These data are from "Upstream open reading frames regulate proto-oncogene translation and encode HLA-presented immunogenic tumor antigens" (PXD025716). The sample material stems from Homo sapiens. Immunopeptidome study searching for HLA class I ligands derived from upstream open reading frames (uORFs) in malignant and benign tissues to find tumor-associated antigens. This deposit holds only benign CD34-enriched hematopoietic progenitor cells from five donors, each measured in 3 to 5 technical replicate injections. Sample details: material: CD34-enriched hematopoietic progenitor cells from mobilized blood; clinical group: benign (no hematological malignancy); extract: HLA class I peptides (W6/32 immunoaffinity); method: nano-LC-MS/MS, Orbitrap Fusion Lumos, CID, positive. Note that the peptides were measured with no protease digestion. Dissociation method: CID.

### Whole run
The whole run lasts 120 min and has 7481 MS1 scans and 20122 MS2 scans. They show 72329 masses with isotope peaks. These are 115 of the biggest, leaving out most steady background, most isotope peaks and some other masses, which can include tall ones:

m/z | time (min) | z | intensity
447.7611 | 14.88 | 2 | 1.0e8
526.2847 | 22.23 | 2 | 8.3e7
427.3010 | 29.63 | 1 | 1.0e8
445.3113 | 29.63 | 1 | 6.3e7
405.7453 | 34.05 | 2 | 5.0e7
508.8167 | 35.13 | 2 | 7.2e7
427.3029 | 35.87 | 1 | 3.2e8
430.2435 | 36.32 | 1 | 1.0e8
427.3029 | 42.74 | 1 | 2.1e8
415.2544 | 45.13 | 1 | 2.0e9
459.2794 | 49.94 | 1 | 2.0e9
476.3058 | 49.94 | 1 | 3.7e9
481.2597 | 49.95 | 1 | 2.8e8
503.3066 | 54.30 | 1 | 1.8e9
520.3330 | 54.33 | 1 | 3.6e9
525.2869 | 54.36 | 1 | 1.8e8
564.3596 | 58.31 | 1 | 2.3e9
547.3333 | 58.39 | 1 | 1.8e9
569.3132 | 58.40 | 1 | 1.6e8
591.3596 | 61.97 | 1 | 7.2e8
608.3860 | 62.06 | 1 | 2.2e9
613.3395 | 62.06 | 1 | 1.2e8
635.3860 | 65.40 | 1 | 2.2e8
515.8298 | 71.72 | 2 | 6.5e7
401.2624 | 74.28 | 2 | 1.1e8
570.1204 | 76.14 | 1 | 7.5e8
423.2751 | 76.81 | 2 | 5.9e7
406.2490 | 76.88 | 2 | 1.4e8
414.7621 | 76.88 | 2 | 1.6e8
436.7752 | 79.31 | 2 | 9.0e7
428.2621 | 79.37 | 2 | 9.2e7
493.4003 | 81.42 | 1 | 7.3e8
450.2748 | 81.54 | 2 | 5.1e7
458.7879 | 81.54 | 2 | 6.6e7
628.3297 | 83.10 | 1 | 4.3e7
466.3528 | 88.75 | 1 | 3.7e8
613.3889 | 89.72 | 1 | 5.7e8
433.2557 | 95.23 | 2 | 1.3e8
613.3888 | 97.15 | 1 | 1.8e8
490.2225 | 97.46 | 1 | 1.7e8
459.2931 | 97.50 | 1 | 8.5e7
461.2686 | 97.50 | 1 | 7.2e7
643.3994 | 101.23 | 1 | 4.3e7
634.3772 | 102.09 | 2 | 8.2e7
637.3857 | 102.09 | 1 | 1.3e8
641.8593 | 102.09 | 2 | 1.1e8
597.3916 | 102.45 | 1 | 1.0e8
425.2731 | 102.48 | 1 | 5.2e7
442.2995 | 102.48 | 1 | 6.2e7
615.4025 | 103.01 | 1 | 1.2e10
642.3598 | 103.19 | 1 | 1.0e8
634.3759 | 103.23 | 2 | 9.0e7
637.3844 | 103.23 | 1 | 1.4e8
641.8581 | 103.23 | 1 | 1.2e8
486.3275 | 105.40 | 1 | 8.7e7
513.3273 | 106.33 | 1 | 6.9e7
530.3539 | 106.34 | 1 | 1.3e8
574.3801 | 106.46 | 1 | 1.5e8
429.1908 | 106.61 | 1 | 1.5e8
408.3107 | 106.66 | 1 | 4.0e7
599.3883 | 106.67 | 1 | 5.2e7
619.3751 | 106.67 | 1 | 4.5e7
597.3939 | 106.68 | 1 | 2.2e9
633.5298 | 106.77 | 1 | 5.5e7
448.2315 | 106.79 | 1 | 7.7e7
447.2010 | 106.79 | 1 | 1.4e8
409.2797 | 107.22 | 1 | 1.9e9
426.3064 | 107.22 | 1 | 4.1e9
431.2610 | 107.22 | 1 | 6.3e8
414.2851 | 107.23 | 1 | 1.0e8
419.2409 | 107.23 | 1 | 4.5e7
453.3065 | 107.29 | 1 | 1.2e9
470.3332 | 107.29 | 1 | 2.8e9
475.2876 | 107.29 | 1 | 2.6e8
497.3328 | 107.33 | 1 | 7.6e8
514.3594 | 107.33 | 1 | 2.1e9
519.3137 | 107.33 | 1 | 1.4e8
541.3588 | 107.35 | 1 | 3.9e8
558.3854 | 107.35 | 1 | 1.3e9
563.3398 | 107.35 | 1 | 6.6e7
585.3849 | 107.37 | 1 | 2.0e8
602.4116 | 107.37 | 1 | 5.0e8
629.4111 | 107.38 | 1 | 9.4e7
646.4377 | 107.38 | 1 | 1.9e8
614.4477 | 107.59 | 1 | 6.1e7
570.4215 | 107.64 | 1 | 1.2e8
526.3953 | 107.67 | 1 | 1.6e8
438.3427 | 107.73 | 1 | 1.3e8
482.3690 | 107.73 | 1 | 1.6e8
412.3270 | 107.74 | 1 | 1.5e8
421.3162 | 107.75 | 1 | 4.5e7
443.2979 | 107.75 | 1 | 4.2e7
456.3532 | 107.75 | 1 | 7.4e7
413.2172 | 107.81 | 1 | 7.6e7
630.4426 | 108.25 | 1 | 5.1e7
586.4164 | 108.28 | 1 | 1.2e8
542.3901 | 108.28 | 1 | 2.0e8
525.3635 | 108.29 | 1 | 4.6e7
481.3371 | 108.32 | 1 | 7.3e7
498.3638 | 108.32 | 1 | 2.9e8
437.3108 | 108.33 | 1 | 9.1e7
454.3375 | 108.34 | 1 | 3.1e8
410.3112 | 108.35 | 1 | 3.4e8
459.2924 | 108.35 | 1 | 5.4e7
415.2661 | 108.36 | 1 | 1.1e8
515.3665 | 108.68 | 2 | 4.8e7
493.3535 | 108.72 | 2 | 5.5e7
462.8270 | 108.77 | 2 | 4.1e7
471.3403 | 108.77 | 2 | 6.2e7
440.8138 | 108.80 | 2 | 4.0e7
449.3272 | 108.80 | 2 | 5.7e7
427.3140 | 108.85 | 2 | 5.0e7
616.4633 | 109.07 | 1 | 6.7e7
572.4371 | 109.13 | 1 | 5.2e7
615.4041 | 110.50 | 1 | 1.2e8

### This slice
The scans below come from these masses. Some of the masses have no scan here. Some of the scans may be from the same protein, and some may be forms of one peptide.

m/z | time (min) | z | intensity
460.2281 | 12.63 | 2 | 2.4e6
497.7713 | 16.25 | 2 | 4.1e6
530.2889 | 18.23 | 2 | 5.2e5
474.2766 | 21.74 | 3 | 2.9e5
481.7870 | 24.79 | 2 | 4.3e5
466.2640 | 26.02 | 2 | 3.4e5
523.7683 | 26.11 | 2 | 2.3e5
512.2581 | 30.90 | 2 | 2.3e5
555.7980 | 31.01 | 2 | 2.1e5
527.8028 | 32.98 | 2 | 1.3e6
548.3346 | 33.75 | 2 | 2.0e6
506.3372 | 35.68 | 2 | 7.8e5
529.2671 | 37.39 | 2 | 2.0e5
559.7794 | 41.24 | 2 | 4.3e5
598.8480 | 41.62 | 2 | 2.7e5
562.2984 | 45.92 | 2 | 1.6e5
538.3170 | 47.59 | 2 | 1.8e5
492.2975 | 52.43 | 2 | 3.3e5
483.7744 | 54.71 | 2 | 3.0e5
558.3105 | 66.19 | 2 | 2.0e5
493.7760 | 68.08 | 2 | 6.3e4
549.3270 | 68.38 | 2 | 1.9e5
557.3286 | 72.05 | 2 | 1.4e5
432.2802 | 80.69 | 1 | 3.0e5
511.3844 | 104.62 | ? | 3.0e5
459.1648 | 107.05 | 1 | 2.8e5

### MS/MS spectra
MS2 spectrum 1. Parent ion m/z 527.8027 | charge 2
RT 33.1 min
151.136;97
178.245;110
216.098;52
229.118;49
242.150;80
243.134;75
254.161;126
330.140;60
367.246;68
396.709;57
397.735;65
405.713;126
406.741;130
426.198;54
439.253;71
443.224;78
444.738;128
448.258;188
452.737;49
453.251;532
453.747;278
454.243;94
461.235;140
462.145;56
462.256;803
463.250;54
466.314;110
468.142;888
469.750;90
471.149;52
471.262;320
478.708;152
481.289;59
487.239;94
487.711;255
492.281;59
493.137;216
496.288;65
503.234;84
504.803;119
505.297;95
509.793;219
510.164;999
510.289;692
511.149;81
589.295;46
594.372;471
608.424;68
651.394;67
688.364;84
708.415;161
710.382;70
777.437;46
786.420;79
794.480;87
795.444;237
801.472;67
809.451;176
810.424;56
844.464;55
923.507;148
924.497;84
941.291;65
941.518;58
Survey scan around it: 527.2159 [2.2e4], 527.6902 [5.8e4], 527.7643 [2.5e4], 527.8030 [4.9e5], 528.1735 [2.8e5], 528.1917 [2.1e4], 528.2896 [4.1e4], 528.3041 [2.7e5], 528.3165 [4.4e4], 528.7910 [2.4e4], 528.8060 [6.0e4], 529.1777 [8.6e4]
Sequences that fit:
- LPRVQGGSQL - confident
Protein: AP-4 complex subunit mu-1 (AP4M1, O00189)
Fragment ions: y2-H2O = 242.15; y2-NH3 = 243.13; int. QGGS = 330.14; b3 = 367.25; y5-H2O = 443.22; b9-H2O 2+ = 453.25; b9-NH3 2+ = 453.75; y5 = 461.24; b9 2+ = 462.26; b4 = 466.31; y9 2+ = 471.26; int. PRVQ = 481.29; y6 = 589.30; b5 = 594.37; b6 = 651.39; y7 = 688.36; b7 = 708.42; b8-H2O = 777.44; b8 = 795.44; y8 = 844.46; b9 = 923.51; y9-NH3 = 924.50; y9 = 941.52

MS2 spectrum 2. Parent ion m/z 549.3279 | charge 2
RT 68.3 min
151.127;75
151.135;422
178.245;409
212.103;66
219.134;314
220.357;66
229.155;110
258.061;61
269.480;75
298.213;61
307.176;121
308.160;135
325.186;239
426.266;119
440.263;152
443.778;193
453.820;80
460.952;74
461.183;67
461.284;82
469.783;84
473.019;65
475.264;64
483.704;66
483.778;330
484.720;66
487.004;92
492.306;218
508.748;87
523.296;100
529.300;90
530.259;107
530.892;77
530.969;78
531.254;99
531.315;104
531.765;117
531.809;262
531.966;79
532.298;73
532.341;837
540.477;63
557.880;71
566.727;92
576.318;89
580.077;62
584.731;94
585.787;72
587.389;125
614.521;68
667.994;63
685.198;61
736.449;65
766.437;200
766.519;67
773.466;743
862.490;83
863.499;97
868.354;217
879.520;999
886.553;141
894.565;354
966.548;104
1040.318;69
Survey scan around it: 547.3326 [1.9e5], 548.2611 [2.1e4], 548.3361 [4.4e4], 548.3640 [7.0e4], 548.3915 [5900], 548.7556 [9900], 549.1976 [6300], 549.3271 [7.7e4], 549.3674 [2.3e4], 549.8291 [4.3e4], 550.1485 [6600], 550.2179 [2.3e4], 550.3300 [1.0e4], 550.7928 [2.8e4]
Sequences that fit:
- NPIWRVISL - confident
Protein: tRNA (guanosine(18)-2'-O)-methyltransferase TARBP1 (TARBP1, Q13395)
Fragment ions: b2 = 212.10; y2 = 219.13; b3-H2O = 307.18; b3-NH3 = 308.16; b3 = 325.19; b7 2+ = 440.26; y7 2+ = 443.78; b8-NH3 2+ = 475.26; b8 2+ = 483.78; y8 2+ = 492.31; y5 = 587.39; b6 = 766.44; y6 = 773.47; b7-NH3 = 862.49; b7 = 879.52; y7 = 886.55; b8 = 966.55

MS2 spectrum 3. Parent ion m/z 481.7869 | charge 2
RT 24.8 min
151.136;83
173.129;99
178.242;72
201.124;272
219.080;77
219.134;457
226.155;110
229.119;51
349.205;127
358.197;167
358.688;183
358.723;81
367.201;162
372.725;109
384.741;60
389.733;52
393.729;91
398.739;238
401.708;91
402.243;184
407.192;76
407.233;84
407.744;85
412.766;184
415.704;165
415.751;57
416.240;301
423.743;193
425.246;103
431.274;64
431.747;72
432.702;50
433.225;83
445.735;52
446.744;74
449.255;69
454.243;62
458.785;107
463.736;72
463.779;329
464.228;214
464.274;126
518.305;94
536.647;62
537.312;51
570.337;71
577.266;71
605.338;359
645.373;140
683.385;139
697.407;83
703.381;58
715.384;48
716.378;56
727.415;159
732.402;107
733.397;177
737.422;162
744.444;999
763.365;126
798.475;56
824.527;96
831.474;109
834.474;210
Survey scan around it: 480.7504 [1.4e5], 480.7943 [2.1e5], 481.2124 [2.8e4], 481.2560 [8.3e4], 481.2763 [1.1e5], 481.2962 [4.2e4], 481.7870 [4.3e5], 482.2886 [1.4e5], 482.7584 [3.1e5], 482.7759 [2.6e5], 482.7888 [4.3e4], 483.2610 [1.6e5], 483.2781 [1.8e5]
Sequences that fit:
- KPKGYAVSL - confident
Protein: Protein FAM43A (FAM43A, Q8N2R8)
Fragment ions: y2-H2O = 201.12; y2 = 219.13; b2 = 226.16; b7 2+ = 372.73; b8-H2O 2+ = 407.23; b8 2+ = 416.24; b6 = 645.37; b7-NH3 = 727.42; y7 = 737.42; b7 = 744.44; b8 = 831.47; y8 = 834.47

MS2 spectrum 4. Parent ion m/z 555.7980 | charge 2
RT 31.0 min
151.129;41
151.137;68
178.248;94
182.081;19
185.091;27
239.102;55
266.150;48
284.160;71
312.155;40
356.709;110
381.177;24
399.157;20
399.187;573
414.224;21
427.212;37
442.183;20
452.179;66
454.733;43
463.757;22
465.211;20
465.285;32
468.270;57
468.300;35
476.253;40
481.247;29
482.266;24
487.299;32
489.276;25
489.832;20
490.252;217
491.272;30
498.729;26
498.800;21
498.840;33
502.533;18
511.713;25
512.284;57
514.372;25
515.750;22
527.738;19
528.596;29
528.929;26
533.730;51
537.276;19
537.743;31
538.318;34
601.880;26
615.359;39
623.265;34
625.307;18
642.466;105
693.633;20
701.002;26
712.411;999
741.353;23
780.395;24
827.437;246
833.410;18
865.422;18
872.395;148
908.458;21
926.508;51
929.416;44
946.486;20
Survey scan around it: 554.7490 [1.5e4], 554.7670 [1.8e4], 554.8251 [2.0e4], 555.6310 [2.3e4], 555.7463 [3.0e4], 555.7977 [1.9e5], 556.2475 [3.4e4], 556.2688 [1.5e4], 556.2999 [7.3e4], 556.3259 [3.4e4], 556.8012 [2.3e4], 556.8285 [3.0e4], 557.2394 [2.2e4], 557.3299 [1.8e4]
Sequences that fit:
- SPVDPGARQAL - confident
Protein: Rap guanine nucleotide exchange factor 6 (RAPGEF6, Q8TEU7)
Fragment ions: b2 = 185.09; b3-H2O = 266.15; b3 = 284.16; int. PVD = 312.16; y7 2+ = 356.71; b4-H2O = 381.18; b4 = 399.19; y8 2+ = 414.22; b9 2+ = 454.73; y9 2+ = 463.76; b10-H2O 2+ = 481.25; y4 = 487.30; b10 2+ = 490.25; y10 2+ = 512.28; y6 = 615.36; y7 = 712.41; b8 = 780.40; y8 = 827.44; b9 = 908.46; y9 = 926.51

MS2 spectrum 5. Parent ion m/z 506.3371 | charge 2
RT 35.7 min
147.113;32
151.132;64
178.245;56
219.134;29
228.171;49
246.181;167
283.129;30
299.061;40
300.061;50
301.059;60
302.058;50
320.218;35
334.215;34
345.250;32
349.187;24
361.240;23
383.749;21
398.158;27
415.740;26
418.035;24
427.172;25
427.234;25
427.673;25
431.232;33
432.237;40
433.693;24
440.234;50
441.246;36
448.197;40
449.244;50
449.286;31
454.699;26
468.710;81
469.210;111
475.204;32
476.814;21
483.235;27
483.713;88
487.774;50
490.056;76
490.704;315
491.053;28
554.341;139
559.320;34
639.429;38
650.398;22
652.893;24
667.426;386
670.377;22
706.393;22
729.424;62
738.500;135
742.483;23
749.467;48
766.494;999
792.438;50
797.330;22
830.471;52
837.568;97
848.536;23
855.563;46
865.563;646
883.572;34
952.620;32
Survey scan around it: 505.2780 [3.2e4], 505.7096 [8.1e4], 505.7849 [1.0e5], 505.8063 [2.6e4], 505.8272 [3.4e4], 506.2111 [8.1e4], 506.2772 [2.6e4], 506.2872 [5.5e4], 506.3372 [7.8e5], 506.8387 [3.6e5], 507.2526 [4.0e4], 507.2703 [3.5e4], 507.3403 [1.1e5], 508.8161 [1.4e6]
Sequences that fit:
- RLLGNLVVK - confident
Protein: Telomere length regulation protein TEL2 homolog (TELO2, Q9Y4R8)
Fragment ions: y1 = 147.11; y2-H2O = 228.17; y2 = 246.18; b6 2+ = 334.22; y3 = 345.25; b7 2+ = 383.75; b5 = 554.34; a6 = 639.43; b6-NH3 = 650.40; b6 = 667.43; a7 = 738.50; y7 = 742.48; b7-NH3 = 749.47; b7 = 766.49; a8 = 837.57; b8-NH3 = 848.54; y8 = 855.56; b8 = 865.56

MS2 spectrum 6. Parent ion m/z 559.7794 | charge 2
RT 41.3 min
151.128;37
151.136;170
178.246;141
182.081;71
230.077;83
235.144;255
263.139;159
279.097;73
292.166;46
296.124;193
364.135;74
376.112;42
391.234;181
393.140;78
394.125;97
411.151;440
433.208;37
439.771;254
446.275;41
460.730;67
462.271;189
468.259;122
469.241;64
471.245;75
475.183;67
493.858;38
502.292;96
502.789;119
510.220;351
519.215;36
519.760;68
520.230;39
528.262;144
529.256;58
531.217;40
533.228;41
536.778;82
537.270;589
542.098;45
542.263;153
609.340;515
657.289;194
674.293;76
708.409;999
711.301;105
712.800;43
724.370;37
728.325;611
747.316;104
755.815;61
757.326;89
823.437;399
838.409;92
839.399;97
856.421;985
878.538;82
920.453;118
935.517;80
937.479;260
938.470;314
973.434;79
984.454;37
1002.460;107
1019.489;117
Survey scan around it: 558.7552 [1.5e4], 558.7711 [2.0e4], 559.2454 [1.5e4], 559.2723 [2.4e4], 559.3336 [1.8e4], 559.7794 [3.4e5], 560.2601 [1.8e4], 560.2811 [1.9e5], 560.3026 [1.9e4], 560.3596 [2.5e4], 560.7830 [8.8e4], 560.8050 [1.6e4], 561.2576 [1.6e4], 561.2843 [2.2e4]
Sequences that fit:
- VYKAFVDNY - confident
Protein: Active breakpoint cluster region-related protein (ABR, Q12979)
Fragment ions: y1 = 182.08; int. DN = 230.08; a2 = 235.14; b2 = 263.14; y2-NH3 = 279.10; int. YK = 292.17; y2 = 296.12; b3 = 391.23; y3-H2O = 393.14; y3-NH3 = 394.13; y3 = 411.15; int. AFVD = 433.21; int. KAFV = 446.28; b8-NH3 2+ = 460.73; b4 = 462.27; b8 2+ = 469.24; y4 = 510.22; b5 = 609.34; y5 = 657.29; b6 = 708.41; y6-NH3 = 711.30; y6 = 728.33; b7 = 823.44; y7-H2O = 838.41; y7-NH3 = 839.40; y7 = 856.42; b8-NH3 = 920.45; b8 = 937.48; y8-NH3 = 1002.46; y8 = 1019.49

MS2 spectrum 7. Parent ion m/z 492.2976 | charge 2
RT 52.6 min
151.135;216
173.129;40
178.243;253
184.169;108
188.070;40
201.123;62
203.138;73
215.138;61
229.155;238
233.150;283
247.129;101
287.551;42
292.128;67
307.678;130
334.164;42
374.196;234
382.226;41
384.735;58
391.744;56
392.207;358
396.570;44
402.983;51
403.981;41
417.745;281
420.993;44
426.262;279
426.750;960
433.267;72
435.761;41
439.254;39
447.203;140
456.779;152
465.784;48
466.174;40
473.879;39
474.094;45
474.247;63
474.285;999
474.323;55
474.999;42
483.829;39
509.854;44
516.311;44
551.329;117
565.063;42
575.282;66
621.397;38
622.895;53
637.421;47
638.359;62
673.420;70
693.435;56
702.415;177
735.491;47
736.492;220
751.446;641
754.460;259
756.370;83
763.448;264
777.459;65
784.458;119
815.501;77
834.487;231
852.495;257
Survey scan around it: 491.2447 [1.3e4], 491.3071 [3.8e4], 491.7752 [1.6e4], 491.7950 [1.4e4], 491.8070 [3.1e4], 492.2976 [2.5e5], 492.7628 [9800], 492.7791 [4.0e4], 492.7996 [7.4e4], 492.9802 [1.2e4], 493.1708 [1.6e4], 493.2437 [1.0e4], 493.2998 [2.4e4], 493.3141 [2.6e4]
Sequences that fit:
- RPPSISITL - confident
Protein: Hyccin (HYCC1, Q9BYI3)
Fragment ions: y2-H2O = 215.14; y2 = 233.15; b8-H2O 2+ = 417.75; b8 2+ = 426.75; y4 = 433.27; b5 = 551.33; b6 = 638.36; b7 = 751.45; b8-H2O = 834.49; b8 = 852.50

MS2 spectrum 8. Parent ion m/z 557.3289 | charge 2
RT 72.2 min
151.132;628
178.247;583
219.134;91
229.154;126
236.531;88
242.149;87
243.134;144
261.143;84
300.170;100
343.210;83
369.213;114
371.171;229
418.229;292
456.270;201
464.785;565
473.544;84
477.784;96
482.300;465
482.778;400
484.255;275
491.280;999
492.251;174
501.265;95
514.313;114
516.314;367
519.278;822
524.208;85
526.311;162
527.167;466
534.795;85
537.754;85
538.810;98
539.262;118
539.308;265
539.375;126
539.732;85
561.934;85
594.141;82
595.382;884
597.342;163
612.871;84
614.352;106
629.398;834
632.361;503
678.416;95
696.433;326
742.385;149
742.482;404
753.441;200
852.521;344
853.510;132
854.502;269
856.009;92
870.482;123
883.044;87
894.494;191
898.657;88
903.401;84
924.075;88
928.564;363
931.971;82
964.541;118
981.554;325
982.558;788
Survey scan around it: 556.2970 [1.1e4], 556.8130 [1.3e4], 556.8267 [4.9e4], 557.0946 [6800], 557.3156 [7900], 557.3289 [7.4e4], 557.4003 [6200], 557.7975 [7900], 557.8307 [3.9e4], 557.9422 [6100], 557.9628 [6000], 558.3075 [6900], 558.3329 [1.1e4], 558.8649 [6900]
Sequences that fit:
- APSLLLTGTQL - confident
Protein: Integrin alpha-IIb (ITGA2B, P08514)
Fragment ions: y2-H2O = 242.15; y2-NH3 = 243.13; b4 = 369.21; y4 = 418.23; b5 = 482.30; y5-H2O = 501.27; y5 = 519.28; b6 = 595.38; y6-H2O = 614.35; y6 = 632.36; b7-H2O = 678.42; b7 = 696.43; b8 = 753.44; b9 = 854.50; b10-H2O = 964.54; b10 = 982.56
Probably co-isolated: SPWLLRVEL, charge 2, m/z 556.83; its peaks: y2 = 261.14; b3 = 371.17; b4 = 484.26; y4 = 516.31; b5 = 597.34; y5 = 629.40; y6 = 742.48; y7 = 928.56; b8 = 981.55

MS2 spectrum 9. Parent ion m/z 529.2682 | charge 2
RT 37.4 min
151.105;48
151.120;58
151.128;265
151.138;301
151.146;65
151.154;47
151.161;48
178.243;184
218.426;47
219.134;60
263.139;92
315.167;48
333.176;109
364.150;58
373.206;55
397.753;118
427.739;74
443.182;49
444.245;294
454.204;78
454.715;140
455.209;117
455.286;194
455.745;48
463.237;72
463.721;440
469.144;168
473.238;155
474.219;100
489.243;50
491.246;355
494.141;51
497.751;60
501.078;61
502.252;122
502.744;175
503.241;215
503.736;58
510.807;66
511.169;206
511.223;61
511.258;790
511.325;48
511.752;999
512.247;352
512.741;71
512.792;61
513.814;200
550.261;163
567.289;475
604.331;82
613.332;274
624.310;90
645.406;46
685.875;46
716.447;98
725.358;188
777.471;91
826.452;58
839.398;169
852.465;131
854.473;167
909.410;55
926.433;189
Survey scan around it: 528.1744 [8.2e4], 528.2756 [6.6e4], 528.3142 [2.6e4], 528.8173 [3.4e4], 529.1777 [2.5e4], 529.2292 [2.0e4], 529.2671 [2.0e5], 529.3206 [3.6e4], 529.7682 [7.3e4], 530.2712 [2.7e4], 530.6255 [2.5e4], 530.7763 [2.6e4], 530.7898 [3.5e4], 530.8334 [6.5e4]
Sequences that fit:
- QPNNLGTNSL - confident
Protein: Mastermind-like protein 3 (MAML3, Q96JK9)
Fragment ions: y2 = 219.13; y3-H2O = 315.17; y3 = 333.18; b4 = 454.20; y5-H2O = 473.24; y5-NH3 = 474.22; y5 = 491.25; b5-NH3 = 550.26; b5 = 567.29; y6 = 604.33; b6 = 624.31; b7 = 725.36; b8 = 839.40; b9-NH3 = 909.41; b9 = 926.43

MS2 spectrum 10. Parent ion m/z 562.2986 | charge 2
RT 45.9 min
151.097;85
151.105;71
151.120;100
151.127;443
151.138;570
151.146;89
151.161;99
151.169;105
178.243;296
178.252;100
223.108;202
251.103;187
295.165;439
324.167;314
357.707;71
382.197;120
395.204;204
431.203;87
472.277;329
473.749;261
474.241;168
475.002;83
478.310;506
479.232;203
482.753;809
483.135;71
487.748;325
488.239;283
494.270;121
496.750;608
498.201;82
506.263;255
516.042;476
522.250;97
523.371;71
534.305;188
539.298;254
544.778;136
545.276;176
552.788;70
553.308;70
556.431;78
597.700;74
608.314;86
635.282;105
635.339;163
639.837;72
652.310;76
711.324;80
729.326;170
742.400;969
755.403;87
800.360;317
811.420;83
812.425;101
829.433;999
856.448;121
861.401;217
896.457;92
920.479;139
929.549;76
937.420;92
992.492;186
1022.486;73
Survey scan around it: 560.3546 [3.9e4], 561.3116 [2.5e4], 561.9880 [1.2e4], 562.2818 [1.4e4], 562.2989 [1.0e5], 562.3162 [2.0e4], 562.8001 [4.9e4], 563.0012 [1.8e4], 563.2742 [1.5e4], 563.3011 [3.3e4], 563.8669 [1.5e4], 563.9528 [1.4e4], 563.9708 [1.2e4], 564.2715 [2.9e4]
Sequences that fit:
- FPRNNISYL - fairly confident
Protein: Protein jagunal homolog 1 (JAGN1, Q8N5M9)
Fragment ions: y2 = 295.17; y3 = 382.20; b8-H2O 2+ = 487.75; b8-NH3 2+ = 488.24; b8 2+ = 496.75; b6 = 742.40; b7-H2O = 811.42; b7 = 829.43; b8 = 992.49

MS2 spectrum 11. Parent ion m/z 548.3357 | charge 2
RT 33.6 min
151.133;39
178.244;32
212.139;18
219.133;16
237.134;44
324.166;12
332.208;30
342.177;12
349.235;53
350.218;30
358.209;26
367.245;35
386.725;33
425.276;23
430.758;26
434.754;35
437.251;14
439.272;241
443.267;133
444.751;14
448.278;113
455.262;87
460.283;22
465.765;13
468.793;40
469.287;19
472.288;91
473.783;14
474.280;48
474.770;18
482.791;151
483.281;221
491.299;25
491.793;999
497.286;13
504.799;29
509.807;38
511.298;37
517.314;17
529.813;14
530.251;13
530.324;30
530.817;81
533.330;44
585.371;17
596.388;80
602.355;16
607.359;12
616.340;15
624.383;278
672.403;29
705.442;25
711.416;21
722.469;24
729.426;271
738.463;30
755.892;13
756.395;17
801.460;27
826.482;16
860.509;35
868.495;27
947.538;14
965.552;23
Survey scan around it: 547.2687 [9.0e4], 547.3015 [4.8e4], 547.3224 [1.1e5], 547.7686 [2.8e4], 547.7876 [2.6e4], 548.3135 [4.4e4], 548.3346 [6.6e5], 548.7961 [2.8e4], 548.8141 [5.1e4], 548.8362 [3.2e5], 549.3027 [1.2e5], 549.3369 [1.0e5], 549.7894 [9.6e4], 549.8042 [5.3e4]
Sequences that fit:
- LPRGSIPRSL - confident
Protein: DNA replication licensing factor MCM6 (MCM6, Q14566)
Fragment ions: y2 = 219.13; b3-H2O = 349.24; b3-NH3 = 350.22; y3-NH3 = 358.21; b3 = 367.25; b8-NH3 2+ = 430.76; y8-NH3 2+ = 434.75; b8 2+ = 439.27; y8 2+ = 443.27; y4-NH3 = 455.26; y4 = 472.29; b9-H2O 2+ = 473.78; b9-NH3 2+ = 474.28; b9 2+ = 482.79; y9-NH3 2+ = 483.28; y9 2+ = 491.79; b5 = 511.30; y5 = 585.37; a6 = 596.39; b6-NH3 = 607.36; b6 = 624.38; y6 = 672.40; y7-H2O = 711.42; y7 = 729.43; b8-NH3 = 860.51; y8-NH3 = 868.50; b9-NH3 = 947.54; y9-NH3 = 965.55

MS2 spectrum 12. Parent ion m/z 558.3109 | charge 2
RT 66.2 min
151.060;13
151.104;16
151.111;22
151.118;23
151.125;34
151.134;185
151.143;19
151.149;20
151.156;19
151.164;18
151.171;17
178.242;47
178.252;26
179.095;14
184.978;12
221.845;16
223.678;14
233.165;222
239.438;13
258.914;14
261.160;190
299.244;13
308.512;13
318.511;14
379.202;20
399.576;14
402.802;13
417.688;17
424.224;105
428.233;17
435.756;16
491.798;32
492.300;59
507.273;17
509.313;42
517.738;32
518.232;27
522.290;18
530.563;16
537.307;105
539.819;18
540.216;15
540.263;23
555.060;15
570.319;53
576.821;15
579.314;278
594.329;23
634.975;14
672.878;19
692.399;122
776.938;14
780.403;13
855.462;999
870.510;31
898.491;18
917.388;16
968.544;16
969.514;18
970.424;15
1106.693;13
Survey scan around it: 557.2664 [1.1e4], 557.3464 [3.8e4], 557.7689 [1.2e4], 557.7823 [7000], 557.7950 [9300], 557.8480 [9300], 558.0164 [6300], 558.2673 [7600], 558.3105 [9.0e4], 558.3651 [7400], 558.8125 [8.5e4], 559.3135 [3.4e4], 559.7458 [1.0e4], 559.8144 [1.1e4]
Sequences that fit:
- FIYLGEVFK - confident
Protein: Presenilin-1 (PSEN1, P49768)
Fragment ions: a2 = 233.17; b2 = 261.16; b3 = 424.22; y7 2+ = 428.23; a4 = 509.31; y4 = 522.29; b4 = 537.31; y5 = 579.31; b5 = 594.33; y6 = 692.40; y7 = 855.46; y8 = 968.54; b8 = 969.51

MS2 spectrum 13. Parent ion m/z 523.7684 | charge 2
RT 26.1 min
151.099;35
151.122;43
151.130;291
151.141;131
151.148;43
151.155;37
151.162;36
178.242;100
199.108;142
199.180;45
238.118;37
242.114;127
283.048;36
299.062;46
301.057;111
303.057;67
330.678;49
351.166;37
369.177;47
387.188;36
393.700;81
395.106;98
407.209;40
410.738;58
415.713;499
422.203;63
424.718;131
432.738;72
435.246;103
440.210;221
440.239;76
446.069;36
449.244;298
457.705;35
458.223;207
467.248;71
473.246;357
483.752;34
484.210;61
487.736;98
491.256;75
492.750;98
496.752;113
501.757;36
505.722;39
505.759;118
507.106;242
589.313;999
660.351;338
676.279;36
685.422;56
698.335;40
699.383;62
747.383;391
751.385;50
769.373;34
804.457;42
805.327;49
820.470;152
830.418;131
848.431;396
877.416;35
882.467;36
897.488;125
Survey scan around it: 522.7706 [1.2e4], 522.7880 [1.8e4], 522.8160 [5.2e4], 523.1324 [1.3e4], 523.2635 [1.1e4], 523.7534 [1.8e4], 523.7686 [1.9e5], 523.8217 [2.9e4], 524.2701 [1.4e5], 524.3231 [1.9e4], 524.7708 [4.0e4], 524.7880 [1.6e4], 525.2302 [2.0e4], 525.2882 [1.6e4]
Sequences that fit:
- TPTSAPRSVM - confident
Protein: Inner centromere protein (INCENP, Q9NQS7)
Fragment ions: b2 = 199.11; y6 2+ = 330.68; b4-H2O = 369.18; b4 = 387.19; y8-H2O 2+ = 415.71; y8 2+ = 424.72; b5-H2O = 440.21; b9-H2O 2+ = 440.24; b9 2+ = 449.24; b5 = 458.22; y9 2+ = 473.25; y5 = 589.31; y6 = 660.35; y7 = 747.38; y8-H2O = 830.42; y8 = 848.43; b9 = 897.49

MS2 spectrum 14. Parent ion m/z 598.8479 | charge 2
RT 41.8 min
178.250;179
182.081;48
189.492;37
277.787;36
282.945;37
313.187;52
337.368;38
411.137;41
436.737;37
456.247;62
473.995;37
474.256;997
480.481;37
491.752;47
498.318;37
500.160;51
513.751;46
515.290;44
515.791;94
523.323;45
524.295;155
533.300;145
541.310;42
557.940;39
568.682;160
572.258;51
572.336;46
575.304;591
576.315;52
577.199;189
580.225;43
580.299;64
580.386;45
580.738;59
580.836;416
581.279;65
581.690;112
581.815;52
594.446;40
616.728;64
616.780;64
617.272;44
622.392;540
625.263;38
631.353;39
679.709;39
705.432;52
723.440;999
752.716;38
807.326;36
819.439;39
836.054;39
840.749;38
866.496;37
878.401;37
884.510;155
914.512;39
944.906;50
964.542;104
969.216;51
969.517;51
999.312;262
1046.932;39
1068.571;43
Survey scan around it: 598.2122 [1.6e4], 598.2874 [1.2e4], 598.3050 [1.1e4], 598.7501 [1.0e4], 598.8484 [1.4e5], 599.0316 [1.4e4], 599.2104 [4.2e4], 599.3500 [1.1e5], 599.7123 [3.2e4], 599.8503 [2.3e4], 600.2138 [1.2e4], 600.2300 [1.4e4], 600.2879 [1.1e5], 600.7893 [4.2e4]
Sequences that fit:
- SPKPLVTPGSTL - confident
Protein: Homeobox protein TGIF2 (TGIF2, Q9GZN2)
Fragment ions: b3 = 313.19; y5-H2O = 456.25; y5 = 474.26; b5 = 523.32; b11-H2O 2+ = 524.30; b11 2+ = 533.30; y6 = 575.30; b6 = 622.39; b7-H2O = 705.43; b7 = 723.44; y9-H2O = 866.50; y9 = 884.51; b10 = 964.54

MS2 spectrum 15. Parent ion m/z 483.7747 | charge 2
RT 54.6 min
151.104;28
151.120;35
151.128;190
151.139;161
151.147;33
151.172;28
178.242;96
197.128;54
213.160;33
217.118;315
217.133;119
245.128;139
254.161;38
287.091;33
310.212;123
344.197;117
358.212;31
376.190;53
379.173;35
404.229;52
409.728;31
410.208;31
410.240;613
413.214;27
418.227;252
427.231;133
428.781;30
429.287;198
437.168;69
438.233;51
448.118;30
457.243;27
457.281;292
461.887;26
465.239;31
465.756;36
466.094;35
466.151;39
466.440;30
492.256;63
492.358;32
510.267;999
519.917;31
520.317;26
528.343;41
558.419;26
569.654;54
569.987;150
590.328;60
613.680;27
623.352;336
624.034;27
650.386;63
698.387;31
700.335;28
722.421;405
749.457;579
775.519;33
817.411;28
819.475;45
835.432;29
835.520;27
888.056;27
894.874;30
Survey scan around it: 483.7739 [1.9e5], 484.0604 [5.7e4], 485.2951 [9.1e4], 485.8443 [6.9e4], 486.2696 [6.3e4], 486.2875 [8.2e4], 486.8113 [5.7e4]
Sequences that fit:
- FPVLPGSHL - confident
Protein: DNA polymerase epsilon catalytic subunit A (POLE, Q07864)
Fragment ions: int. PV = 197.13; int. VL = 213.16; a2 = 217.13; b2 = 245.13; int. PVL = 310.21; b3 = 344.20; int. PGSH = 379.17; y8 2+ = 410.24; y4 = 413.21; b8 2+ = 418.23; a4 = 429.29; b4 = 457.28; y5-H2O = 492.26; y5 = 510.27; y6 = 623.35; b7 = 698.39; y7 = 722.42; y8 = 819.48

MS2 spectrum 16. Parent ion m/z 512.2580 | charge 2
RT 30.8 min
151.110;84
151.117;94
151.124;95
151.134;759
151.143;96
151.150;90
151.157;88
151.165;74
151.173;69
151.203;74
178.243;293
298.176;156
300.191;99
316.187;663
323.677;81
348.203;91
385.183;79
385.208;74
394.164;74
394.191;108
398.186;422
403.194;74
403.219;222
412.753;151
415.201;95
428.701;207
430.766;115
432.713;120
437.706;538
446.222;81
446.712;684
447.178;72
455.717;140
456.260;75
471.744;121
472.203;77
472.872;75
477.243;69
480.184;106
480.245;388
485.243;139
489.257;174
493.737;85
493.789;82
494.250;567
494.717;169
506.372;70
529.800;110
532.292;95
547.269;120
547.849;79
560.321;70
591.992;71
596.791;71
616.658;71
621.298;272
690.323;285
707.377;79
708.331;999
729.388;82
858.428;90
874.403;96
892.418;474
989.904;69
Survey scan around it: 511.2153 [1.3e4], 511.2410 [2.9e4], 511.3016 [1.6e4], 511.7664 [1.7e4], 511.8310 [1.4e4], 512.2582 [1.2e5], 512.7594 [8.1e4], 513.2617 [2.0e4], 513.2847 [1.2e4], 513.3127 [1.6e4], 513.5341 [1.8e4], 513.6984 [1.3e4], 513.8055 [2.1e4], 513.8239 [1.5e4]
Sequences that fit:
- LPHEGSSPSL - confident
Protein: Histone-lysine N-methyltransferase 2D (KMT2D, O14686)
Fragment ions: y3-H2O = 298.18; y3 = 316.19; b3 = 348.20; y4-H2O = 385.21; b8-H2O 2+ = 394.19; y8-H2O 2+ = 398.19; b8 2+ = 403.19; y4 = 403.22; b9-H2O 2+ = 437.71; b9 2+ = 446.71; y9 2+ = 455.72; b4 = 477.24; y6 = 547.27; b6 = 621.30; b7-H2O = 690.32; b7 = 708.33; b9-H2O = 874.40; b9 = 892.42

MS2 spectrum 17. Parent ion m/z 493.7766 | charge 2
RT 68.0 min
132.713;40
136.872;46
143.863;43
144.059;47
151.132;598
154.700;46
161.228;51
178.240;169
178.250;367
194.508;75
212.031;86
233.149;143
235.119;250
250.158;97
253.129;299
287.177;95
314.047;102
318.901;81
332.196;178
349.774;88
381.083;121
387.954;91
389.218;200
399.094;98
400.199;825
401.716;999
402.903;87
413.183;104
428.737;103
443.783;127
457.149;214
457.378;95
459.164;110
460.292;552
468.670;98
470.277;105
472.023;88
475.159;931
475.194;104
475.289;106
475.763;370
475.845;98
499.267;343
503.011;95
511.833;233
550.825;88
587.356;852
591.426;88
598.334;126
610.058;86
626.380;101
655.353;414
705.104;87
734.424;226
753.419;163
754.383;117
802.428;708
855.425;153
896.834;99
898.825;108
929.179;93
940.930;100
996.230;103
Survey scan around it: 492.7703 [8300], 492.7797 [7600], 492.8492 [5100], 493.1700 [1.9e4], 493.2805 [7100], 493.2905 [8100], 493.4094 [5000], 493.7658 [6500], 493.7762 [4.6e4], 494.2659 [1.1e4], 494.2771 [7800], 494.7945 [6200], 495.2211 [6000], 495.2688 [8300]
Sequences that fit:
- ALFGVVFPH - confident
Protein: HEAT repeat-containing protein 5B (HEATR5B, Q9P2D3)
Fragment ions: y2-H2O = 235.12; y2 = 253.13; b3 = 332.20; b4 = 389.22; y3 = 400.20; y7 2+ = 401.72; b5-H2O = 470.28; y4 = 499.27; b6 = 587.36; y5 = 598.33; y6 = 655.35; b7 = 734.42; y7 = 802.43

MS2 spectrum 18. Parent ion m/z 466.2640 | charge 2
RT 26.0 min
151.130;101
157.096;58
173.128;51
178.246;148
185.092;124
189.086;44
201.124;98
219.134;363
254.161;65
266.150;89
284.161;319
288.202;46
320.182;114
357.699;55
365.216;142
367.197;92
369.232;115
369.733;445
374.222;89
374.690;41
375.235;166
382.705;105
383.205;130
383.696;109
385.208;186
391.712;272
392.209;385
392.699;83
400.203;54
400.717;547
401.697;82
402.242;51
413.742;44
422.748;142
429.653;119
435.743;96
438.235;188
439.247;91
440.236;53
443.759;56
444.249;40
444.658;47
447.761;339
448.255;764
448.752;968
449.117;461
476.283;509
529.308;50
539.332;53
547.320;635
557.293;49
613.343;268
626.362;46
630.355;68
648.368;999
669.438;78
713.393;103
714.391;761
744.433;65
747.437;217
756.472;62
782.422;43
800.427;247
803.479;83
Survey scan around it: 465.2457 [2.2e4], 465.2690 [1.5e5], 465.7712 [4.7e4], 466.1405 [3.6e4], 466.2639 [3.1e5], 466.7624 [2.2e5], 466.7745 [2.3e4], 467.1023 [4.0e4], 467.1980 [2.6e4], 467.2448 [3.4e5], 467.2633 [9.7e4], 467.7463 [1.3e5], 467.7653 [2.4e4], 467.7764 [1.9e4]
Sequences that fit:
- SPVTATSRL - confident
Protein: Jupiter microtubule associated homolog 2 (JPT2, Q9H910)
Fragment ions: a2 = 157.10; int. VT-CO = 173.13; b2 = 185.09; int. TS = 189.09; int. VT = 201.12; b3-H2O = 266.15; b3 = 284.16; y2 = 288.20; y7-H2O 2+ = 365.22; b4-H2O = 367.20; y7 2+ = 374.22; y3 = 375.24; b4 = 385.21; b8-H2O 2+ = 391.71; b8 2+ = 400.72; y8-H2O 2+ = 413.74; y8 2+ = 422.75; b5-H2O = 438.24; y4 = 476.28; y5-H2O = 529.31; y5 = 547.32; b6 = 557.29; y6-H2O = 630.36; y6 = 648.37; y7 = 747.44; b8-H2O = 782.42; b8 = 800.43

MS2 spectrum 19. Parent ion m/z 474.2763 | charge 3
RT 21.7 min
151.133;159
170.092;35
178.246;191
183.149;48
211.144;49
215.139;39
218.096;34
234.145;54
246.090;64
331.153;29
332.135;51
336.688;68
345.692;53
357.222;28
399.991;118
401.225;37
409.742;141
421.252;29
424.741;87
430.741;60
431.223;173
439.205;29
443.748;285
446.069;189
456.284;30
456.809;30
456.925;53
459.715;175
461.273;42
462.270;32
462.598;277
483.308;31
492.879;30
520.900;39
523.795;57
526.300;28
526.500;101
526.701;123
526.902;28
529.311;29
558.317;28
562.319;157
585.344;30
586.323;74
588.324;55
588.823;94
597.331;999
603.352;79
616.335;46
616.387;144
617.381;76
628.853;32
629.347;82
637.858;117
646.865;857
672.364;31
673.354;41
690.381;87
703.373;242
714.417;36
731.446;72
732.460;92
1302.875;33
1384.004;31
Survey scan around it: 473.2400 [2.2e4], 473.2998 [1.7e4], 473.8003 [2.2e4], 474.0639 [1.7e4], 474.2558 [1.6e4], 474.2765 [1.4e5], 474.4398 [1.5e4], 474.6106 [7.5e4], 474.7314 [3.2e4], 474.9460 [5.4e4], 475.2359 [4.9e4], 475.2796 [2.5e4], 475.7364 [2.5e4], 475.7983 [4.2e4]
Sequences that fit:
- KVFIDKQTNLSK - confident
Protein: CUGBP Elav-like family member 2 (CELF2, O95319) (or a close relative)
Fragment ions: b2-NH3 = 211.14; y2 = 234.15; y6-H2O 2+ = 336.69; y6 2+ = 345.69; y7-NH3 2+ = 401.23; y7 2+ = 409.74; b7-H2O 2+ = 421.25; y4 = 461.27; y9 2+ = 523.80; y5 = 562.32; b5-H2O = 585.34; b5-NH3 = 586.32; y10-H2O 2+ = 588.32; y10-NH3 2+ = 588.82; y10 2+ = 597.33; b5 = 603.35; b11-H2O 2+ = 628.85; b11-NH3 2+ = 629.35; b11 2+ = 637.86; y11 2+ = 646.87; y6-H2O = 672.36; y6-NH3 = 673.35; y6 = 690.38; b6-NH3 = 714.42; b6 = 731.45

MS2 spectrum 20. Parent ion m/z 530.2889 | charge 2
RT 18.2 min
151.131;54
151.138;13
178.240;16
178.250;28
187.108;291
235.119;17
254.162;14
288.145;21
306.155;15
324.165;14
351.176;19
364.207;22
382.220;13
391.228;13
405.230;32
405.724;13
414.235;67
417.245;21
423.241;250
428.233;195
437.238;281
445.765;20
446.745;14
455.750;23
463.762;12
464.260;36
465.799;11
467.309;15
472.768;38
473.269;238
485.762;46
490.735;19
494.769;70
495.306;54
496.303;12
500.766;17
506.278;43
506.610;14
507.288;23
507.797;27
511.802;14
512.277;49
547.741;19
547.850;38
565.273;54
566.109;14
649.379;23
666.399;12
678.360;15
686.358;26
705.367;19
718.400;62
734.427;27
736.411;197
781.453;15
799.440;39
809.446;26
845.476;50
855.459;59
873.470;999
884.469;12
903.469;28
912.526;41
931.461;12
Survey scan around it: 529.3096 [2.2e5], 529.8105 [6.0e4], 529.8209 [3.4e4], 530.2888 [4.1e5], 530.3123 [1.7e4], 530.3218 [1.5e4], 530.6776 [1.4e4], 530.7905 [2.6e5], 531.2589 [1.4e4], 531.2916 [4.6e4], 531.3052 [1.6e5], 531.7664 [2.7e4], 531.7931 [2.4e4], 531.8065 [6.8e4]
Sequences that fit:
- RPQLPGSHPA - confident
Protein: Tyrosine-protein kinase SYK (SYK, P43405)
Fragment ions: y2 = 187.11; int. HP = 235.12; b2 = 254.16; y3-H2O = 306.16; y3 = 324.17; b3-H2O = 364.21; b3 = 382.22; b8-H2O 2+ = 428.23; b8 2+ = 437.24; a4 = 467.31; b9 2+ = 485.76; b4 = 495.31; y6 = 565.27; b6 = 649.38; y7 = 678.36; b7-H2O = 718.40; b7 = 736.41; a8 = 845.48; b8-H2O = 855.46; b8 = 873.47; y9 = 903.47

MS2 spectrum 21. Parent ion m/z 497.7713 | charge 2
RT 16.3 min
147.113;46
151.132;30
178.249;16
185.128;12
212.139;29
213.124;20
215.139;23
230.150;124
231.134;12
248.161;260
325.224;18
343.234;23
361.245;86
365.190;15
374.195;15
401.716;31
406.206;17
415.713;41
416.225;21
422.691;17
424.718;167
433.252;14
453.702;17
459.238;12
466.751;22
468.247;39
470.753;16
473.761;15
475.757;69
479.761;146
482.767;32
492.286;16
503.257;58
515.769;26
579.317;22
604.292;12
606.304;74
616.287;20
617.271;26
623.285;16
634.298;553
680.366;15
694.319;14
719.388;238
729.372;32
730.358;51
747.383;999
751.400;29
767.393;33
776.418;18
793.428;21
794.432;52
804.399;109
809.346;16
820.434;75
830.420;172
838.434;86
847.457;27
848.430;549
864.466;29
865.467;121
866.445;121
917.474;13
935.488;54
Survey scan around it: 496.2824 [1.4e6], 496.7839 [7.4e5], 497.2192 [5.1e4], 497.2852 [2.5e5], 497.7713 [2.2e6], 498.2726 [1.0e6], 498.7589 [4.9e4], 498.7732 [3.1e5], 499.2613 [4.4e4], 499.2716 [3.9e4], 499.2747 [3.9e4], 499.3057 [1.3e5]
Sequences that fit:
- RASTLAM(+15.99)TK - confident
Protein: Golgin subfamily A member 3 (GOLGA3, Q08378)
Fragment ions: y1 = 147.11; int. LA = 185.13; int. TL = 215.14; y2-H2O = 230.15; y2-NH3 = 231.13; y2 = 248.16; b7-H2O 2+ = 365.19; b7 2+ = 374.20; b8-H2O 2+ = 415.71; b4 = 416.23; b8 2+ = 424.72; y5 = 579.32; y6 = 680.37; a7 = 719.39; b7-H2O = 729.37; b7-NH3 = 730.36; b7 = 747.38; y7 = 767.39; a8 = 820.43; b8-H2O = 830.42; y8 = 838.43; b8 = 848.43

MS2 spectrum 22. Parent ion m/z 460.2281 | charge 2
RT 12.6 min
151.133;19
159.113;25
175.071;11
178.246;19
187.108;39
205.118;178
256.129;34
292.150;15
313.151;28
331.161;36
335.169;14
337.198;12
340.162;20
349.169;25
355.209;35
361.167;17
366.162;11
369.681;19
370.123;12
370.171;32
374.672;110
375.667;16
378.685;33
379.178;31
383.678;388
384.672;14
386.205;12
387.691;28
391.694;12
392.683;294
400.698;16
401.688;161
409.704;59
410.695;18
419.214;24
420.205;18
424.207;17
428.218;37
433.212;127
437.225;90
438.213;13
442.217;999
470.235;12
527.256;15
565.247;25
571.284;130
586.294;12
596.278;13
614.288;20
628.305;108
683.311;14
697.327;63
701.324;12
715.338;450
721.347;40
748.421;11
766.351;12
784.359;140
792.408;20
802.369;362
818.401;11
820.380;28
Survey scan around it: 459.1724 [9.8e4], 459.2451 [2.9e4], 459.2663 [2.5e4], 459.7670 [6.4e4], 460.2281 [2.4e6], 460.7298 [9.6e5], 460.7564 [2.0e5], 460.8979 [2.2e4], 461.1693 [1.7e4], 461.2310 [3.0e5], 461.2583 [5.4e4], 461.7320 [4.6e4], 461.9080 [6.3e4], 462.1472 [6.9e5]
Sequences that fit:
- TPRSEGSSV - confident
Protein: Prothrombin (F2, P00734)
Fragment ions: int. SS = 175.07; y2-H2O = 187.11; y2 = 205.12; y3 = 292.15; y4-H2O = 331.16; b3-H2O = 337.20; y4 = 349.17; b3 = 355.21; b8-H2O 2+ = 392.68; y8-H2O 2+ = 400.70; b8 2+ = 401.69; y8 2+ = 409.70; int. PRSE = 470.24; int. PRSEG = 527.26; y6 = 565.25; b5 = 571.28; int. PRSEGS = 614.29; b6 = 628.31; b7-H2O = 697.33; b7 = 715.34; y7 = 721.35; b8-H2O = 784.36; b8 = 802.37; y8 = 818.40

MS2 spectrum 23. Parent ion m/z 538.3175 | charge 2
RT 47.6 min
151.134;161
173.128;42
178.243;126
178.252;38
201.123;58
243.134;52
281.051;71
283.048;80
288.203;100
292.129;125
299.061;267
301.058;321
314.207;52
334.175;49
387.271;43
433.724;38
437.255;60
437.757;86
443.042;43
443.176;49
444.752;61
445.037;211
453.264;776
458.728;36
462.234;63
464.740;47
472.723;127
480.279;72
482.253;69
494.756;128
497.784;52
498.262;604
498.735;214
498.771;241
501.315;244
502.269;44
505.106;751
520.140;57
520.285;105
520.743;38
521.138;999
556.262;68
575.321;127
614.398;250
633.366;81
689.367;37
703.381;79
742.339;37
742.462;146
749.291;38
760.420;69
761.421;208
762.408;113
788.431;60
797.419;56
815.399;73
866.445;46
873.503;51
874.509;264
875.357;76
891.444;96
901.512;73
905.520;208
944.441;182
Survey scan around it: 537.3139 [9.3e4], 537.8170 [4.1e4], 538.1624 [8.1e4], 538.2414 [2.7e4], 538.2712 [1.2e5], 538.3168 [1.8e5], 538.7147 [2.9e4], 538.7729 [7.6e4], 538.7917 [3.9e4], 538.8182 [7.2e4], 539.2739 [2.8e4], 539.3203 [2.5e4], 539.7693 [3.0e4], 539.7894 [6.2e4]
Sequences that fit:
- AVYQINVLR - confident
Protein: CUGBP Elav-like family member 2 (CELF2, O95319)
Fragment ions: y2 = 288.20; b3 = 334.18; y3 = 387.27; y7-NH3 2+ = 444.75; y7 2+ = 453.26; b4 = 462.23; y4 = 501.32; b5 = 575.32; y5 = 614.40; b6 = 689.37; y6 = 742.46; b7 = 788.43; b8 = 901.51; y7 = 905.52
Probably co-isolated: SPEELKMEL, charge 2, m/z 538.27; its peaks: b4 = 443.18; b5 = 556.26; y5 = 633.37; y6 = 762.41; b7 = 815.40; y7 = 891.44; b8 = 944.44

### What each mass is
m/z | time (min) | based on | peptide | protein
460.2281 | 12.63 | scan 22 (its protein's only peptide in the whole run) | TPRSEGSSV | F2 (rests on one peptide)
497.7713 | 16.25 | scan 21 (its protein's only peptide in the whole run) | RASTLAM(+15.99)TK | GOLGA3 (rests on one peptide)
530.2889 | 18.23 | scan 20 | RPQLPGSHPA | SYK
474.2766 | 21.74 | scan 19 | KVFIDKQTNLSK | CELF2 (or a close relative)
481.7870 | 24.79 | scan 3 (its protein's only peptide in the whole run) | KPKGYAVSL | FAM43A (rests on one peptide)
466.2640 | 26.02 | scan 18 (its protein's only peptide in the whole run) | SPVTATSRL | JPT2 (rests on one peptide)
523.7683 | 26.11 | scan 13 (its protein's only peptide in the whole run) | TPTSAPRSVM | INCENP (rests on one peptide)
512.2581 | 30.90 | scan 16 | LPHEGSSPSL | KMT2D
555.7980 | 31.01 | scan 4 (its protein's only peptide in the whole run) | SPVDPGARQAL | RAPGEF6 (rests on one peptide)
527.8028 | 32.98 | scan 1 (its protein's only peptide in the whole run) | LPRVQGGSQL | AP4M1 (rests on one peptide)
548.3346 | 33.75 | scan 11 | LPRGSIPRSL | MCM6
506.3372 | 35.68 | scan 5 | RLLGNLVVK | TELO2
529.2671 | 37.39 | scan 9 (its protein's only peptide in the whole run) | QPNNLGTNSL | MAML3 (rests on one peptide)
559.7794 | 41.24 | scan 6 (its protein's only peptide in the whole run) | VYKAFVDNY | ABR (rests on one peptide)
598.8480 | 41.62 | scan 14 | SPKPLVTPGSTL | TGIF2
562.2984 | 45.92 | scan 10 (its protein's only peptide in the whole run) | FPRNNISYL | JAGN1 (rests on one peptide)
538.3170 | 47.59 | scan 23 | AVYQINVLR | CELF2
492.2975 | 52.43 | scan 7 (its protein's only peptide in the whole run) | RPPSISITL | HYCC1 (rests on one peptide)
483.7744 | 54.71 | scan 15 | FPVLPGSHL | POLE
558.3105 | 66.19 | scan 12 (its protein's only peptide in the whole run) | FIYLGEVFK | PSEN1 (rests on one peptide)
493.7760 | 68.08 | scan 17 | ALFGVVFPH | HEATR5B
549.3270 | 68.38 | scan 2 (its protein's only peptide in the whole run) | NPIWRVISL | TARBP1 (rests on one peptide)
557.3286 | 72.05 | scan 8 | APSLLLTGTQL | ITGA2B
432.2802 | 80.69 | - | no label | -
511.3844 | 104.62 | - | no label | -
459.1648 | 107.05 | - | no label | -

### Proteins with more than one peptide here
- Scans 19 and 23: 2 peptides of CUGBP Elav-like family member 2 (CELF2, O95319). These scans cover residues 65-73 and 453-464 of its 508 residues. 1 of the peptides could also come from a close relative.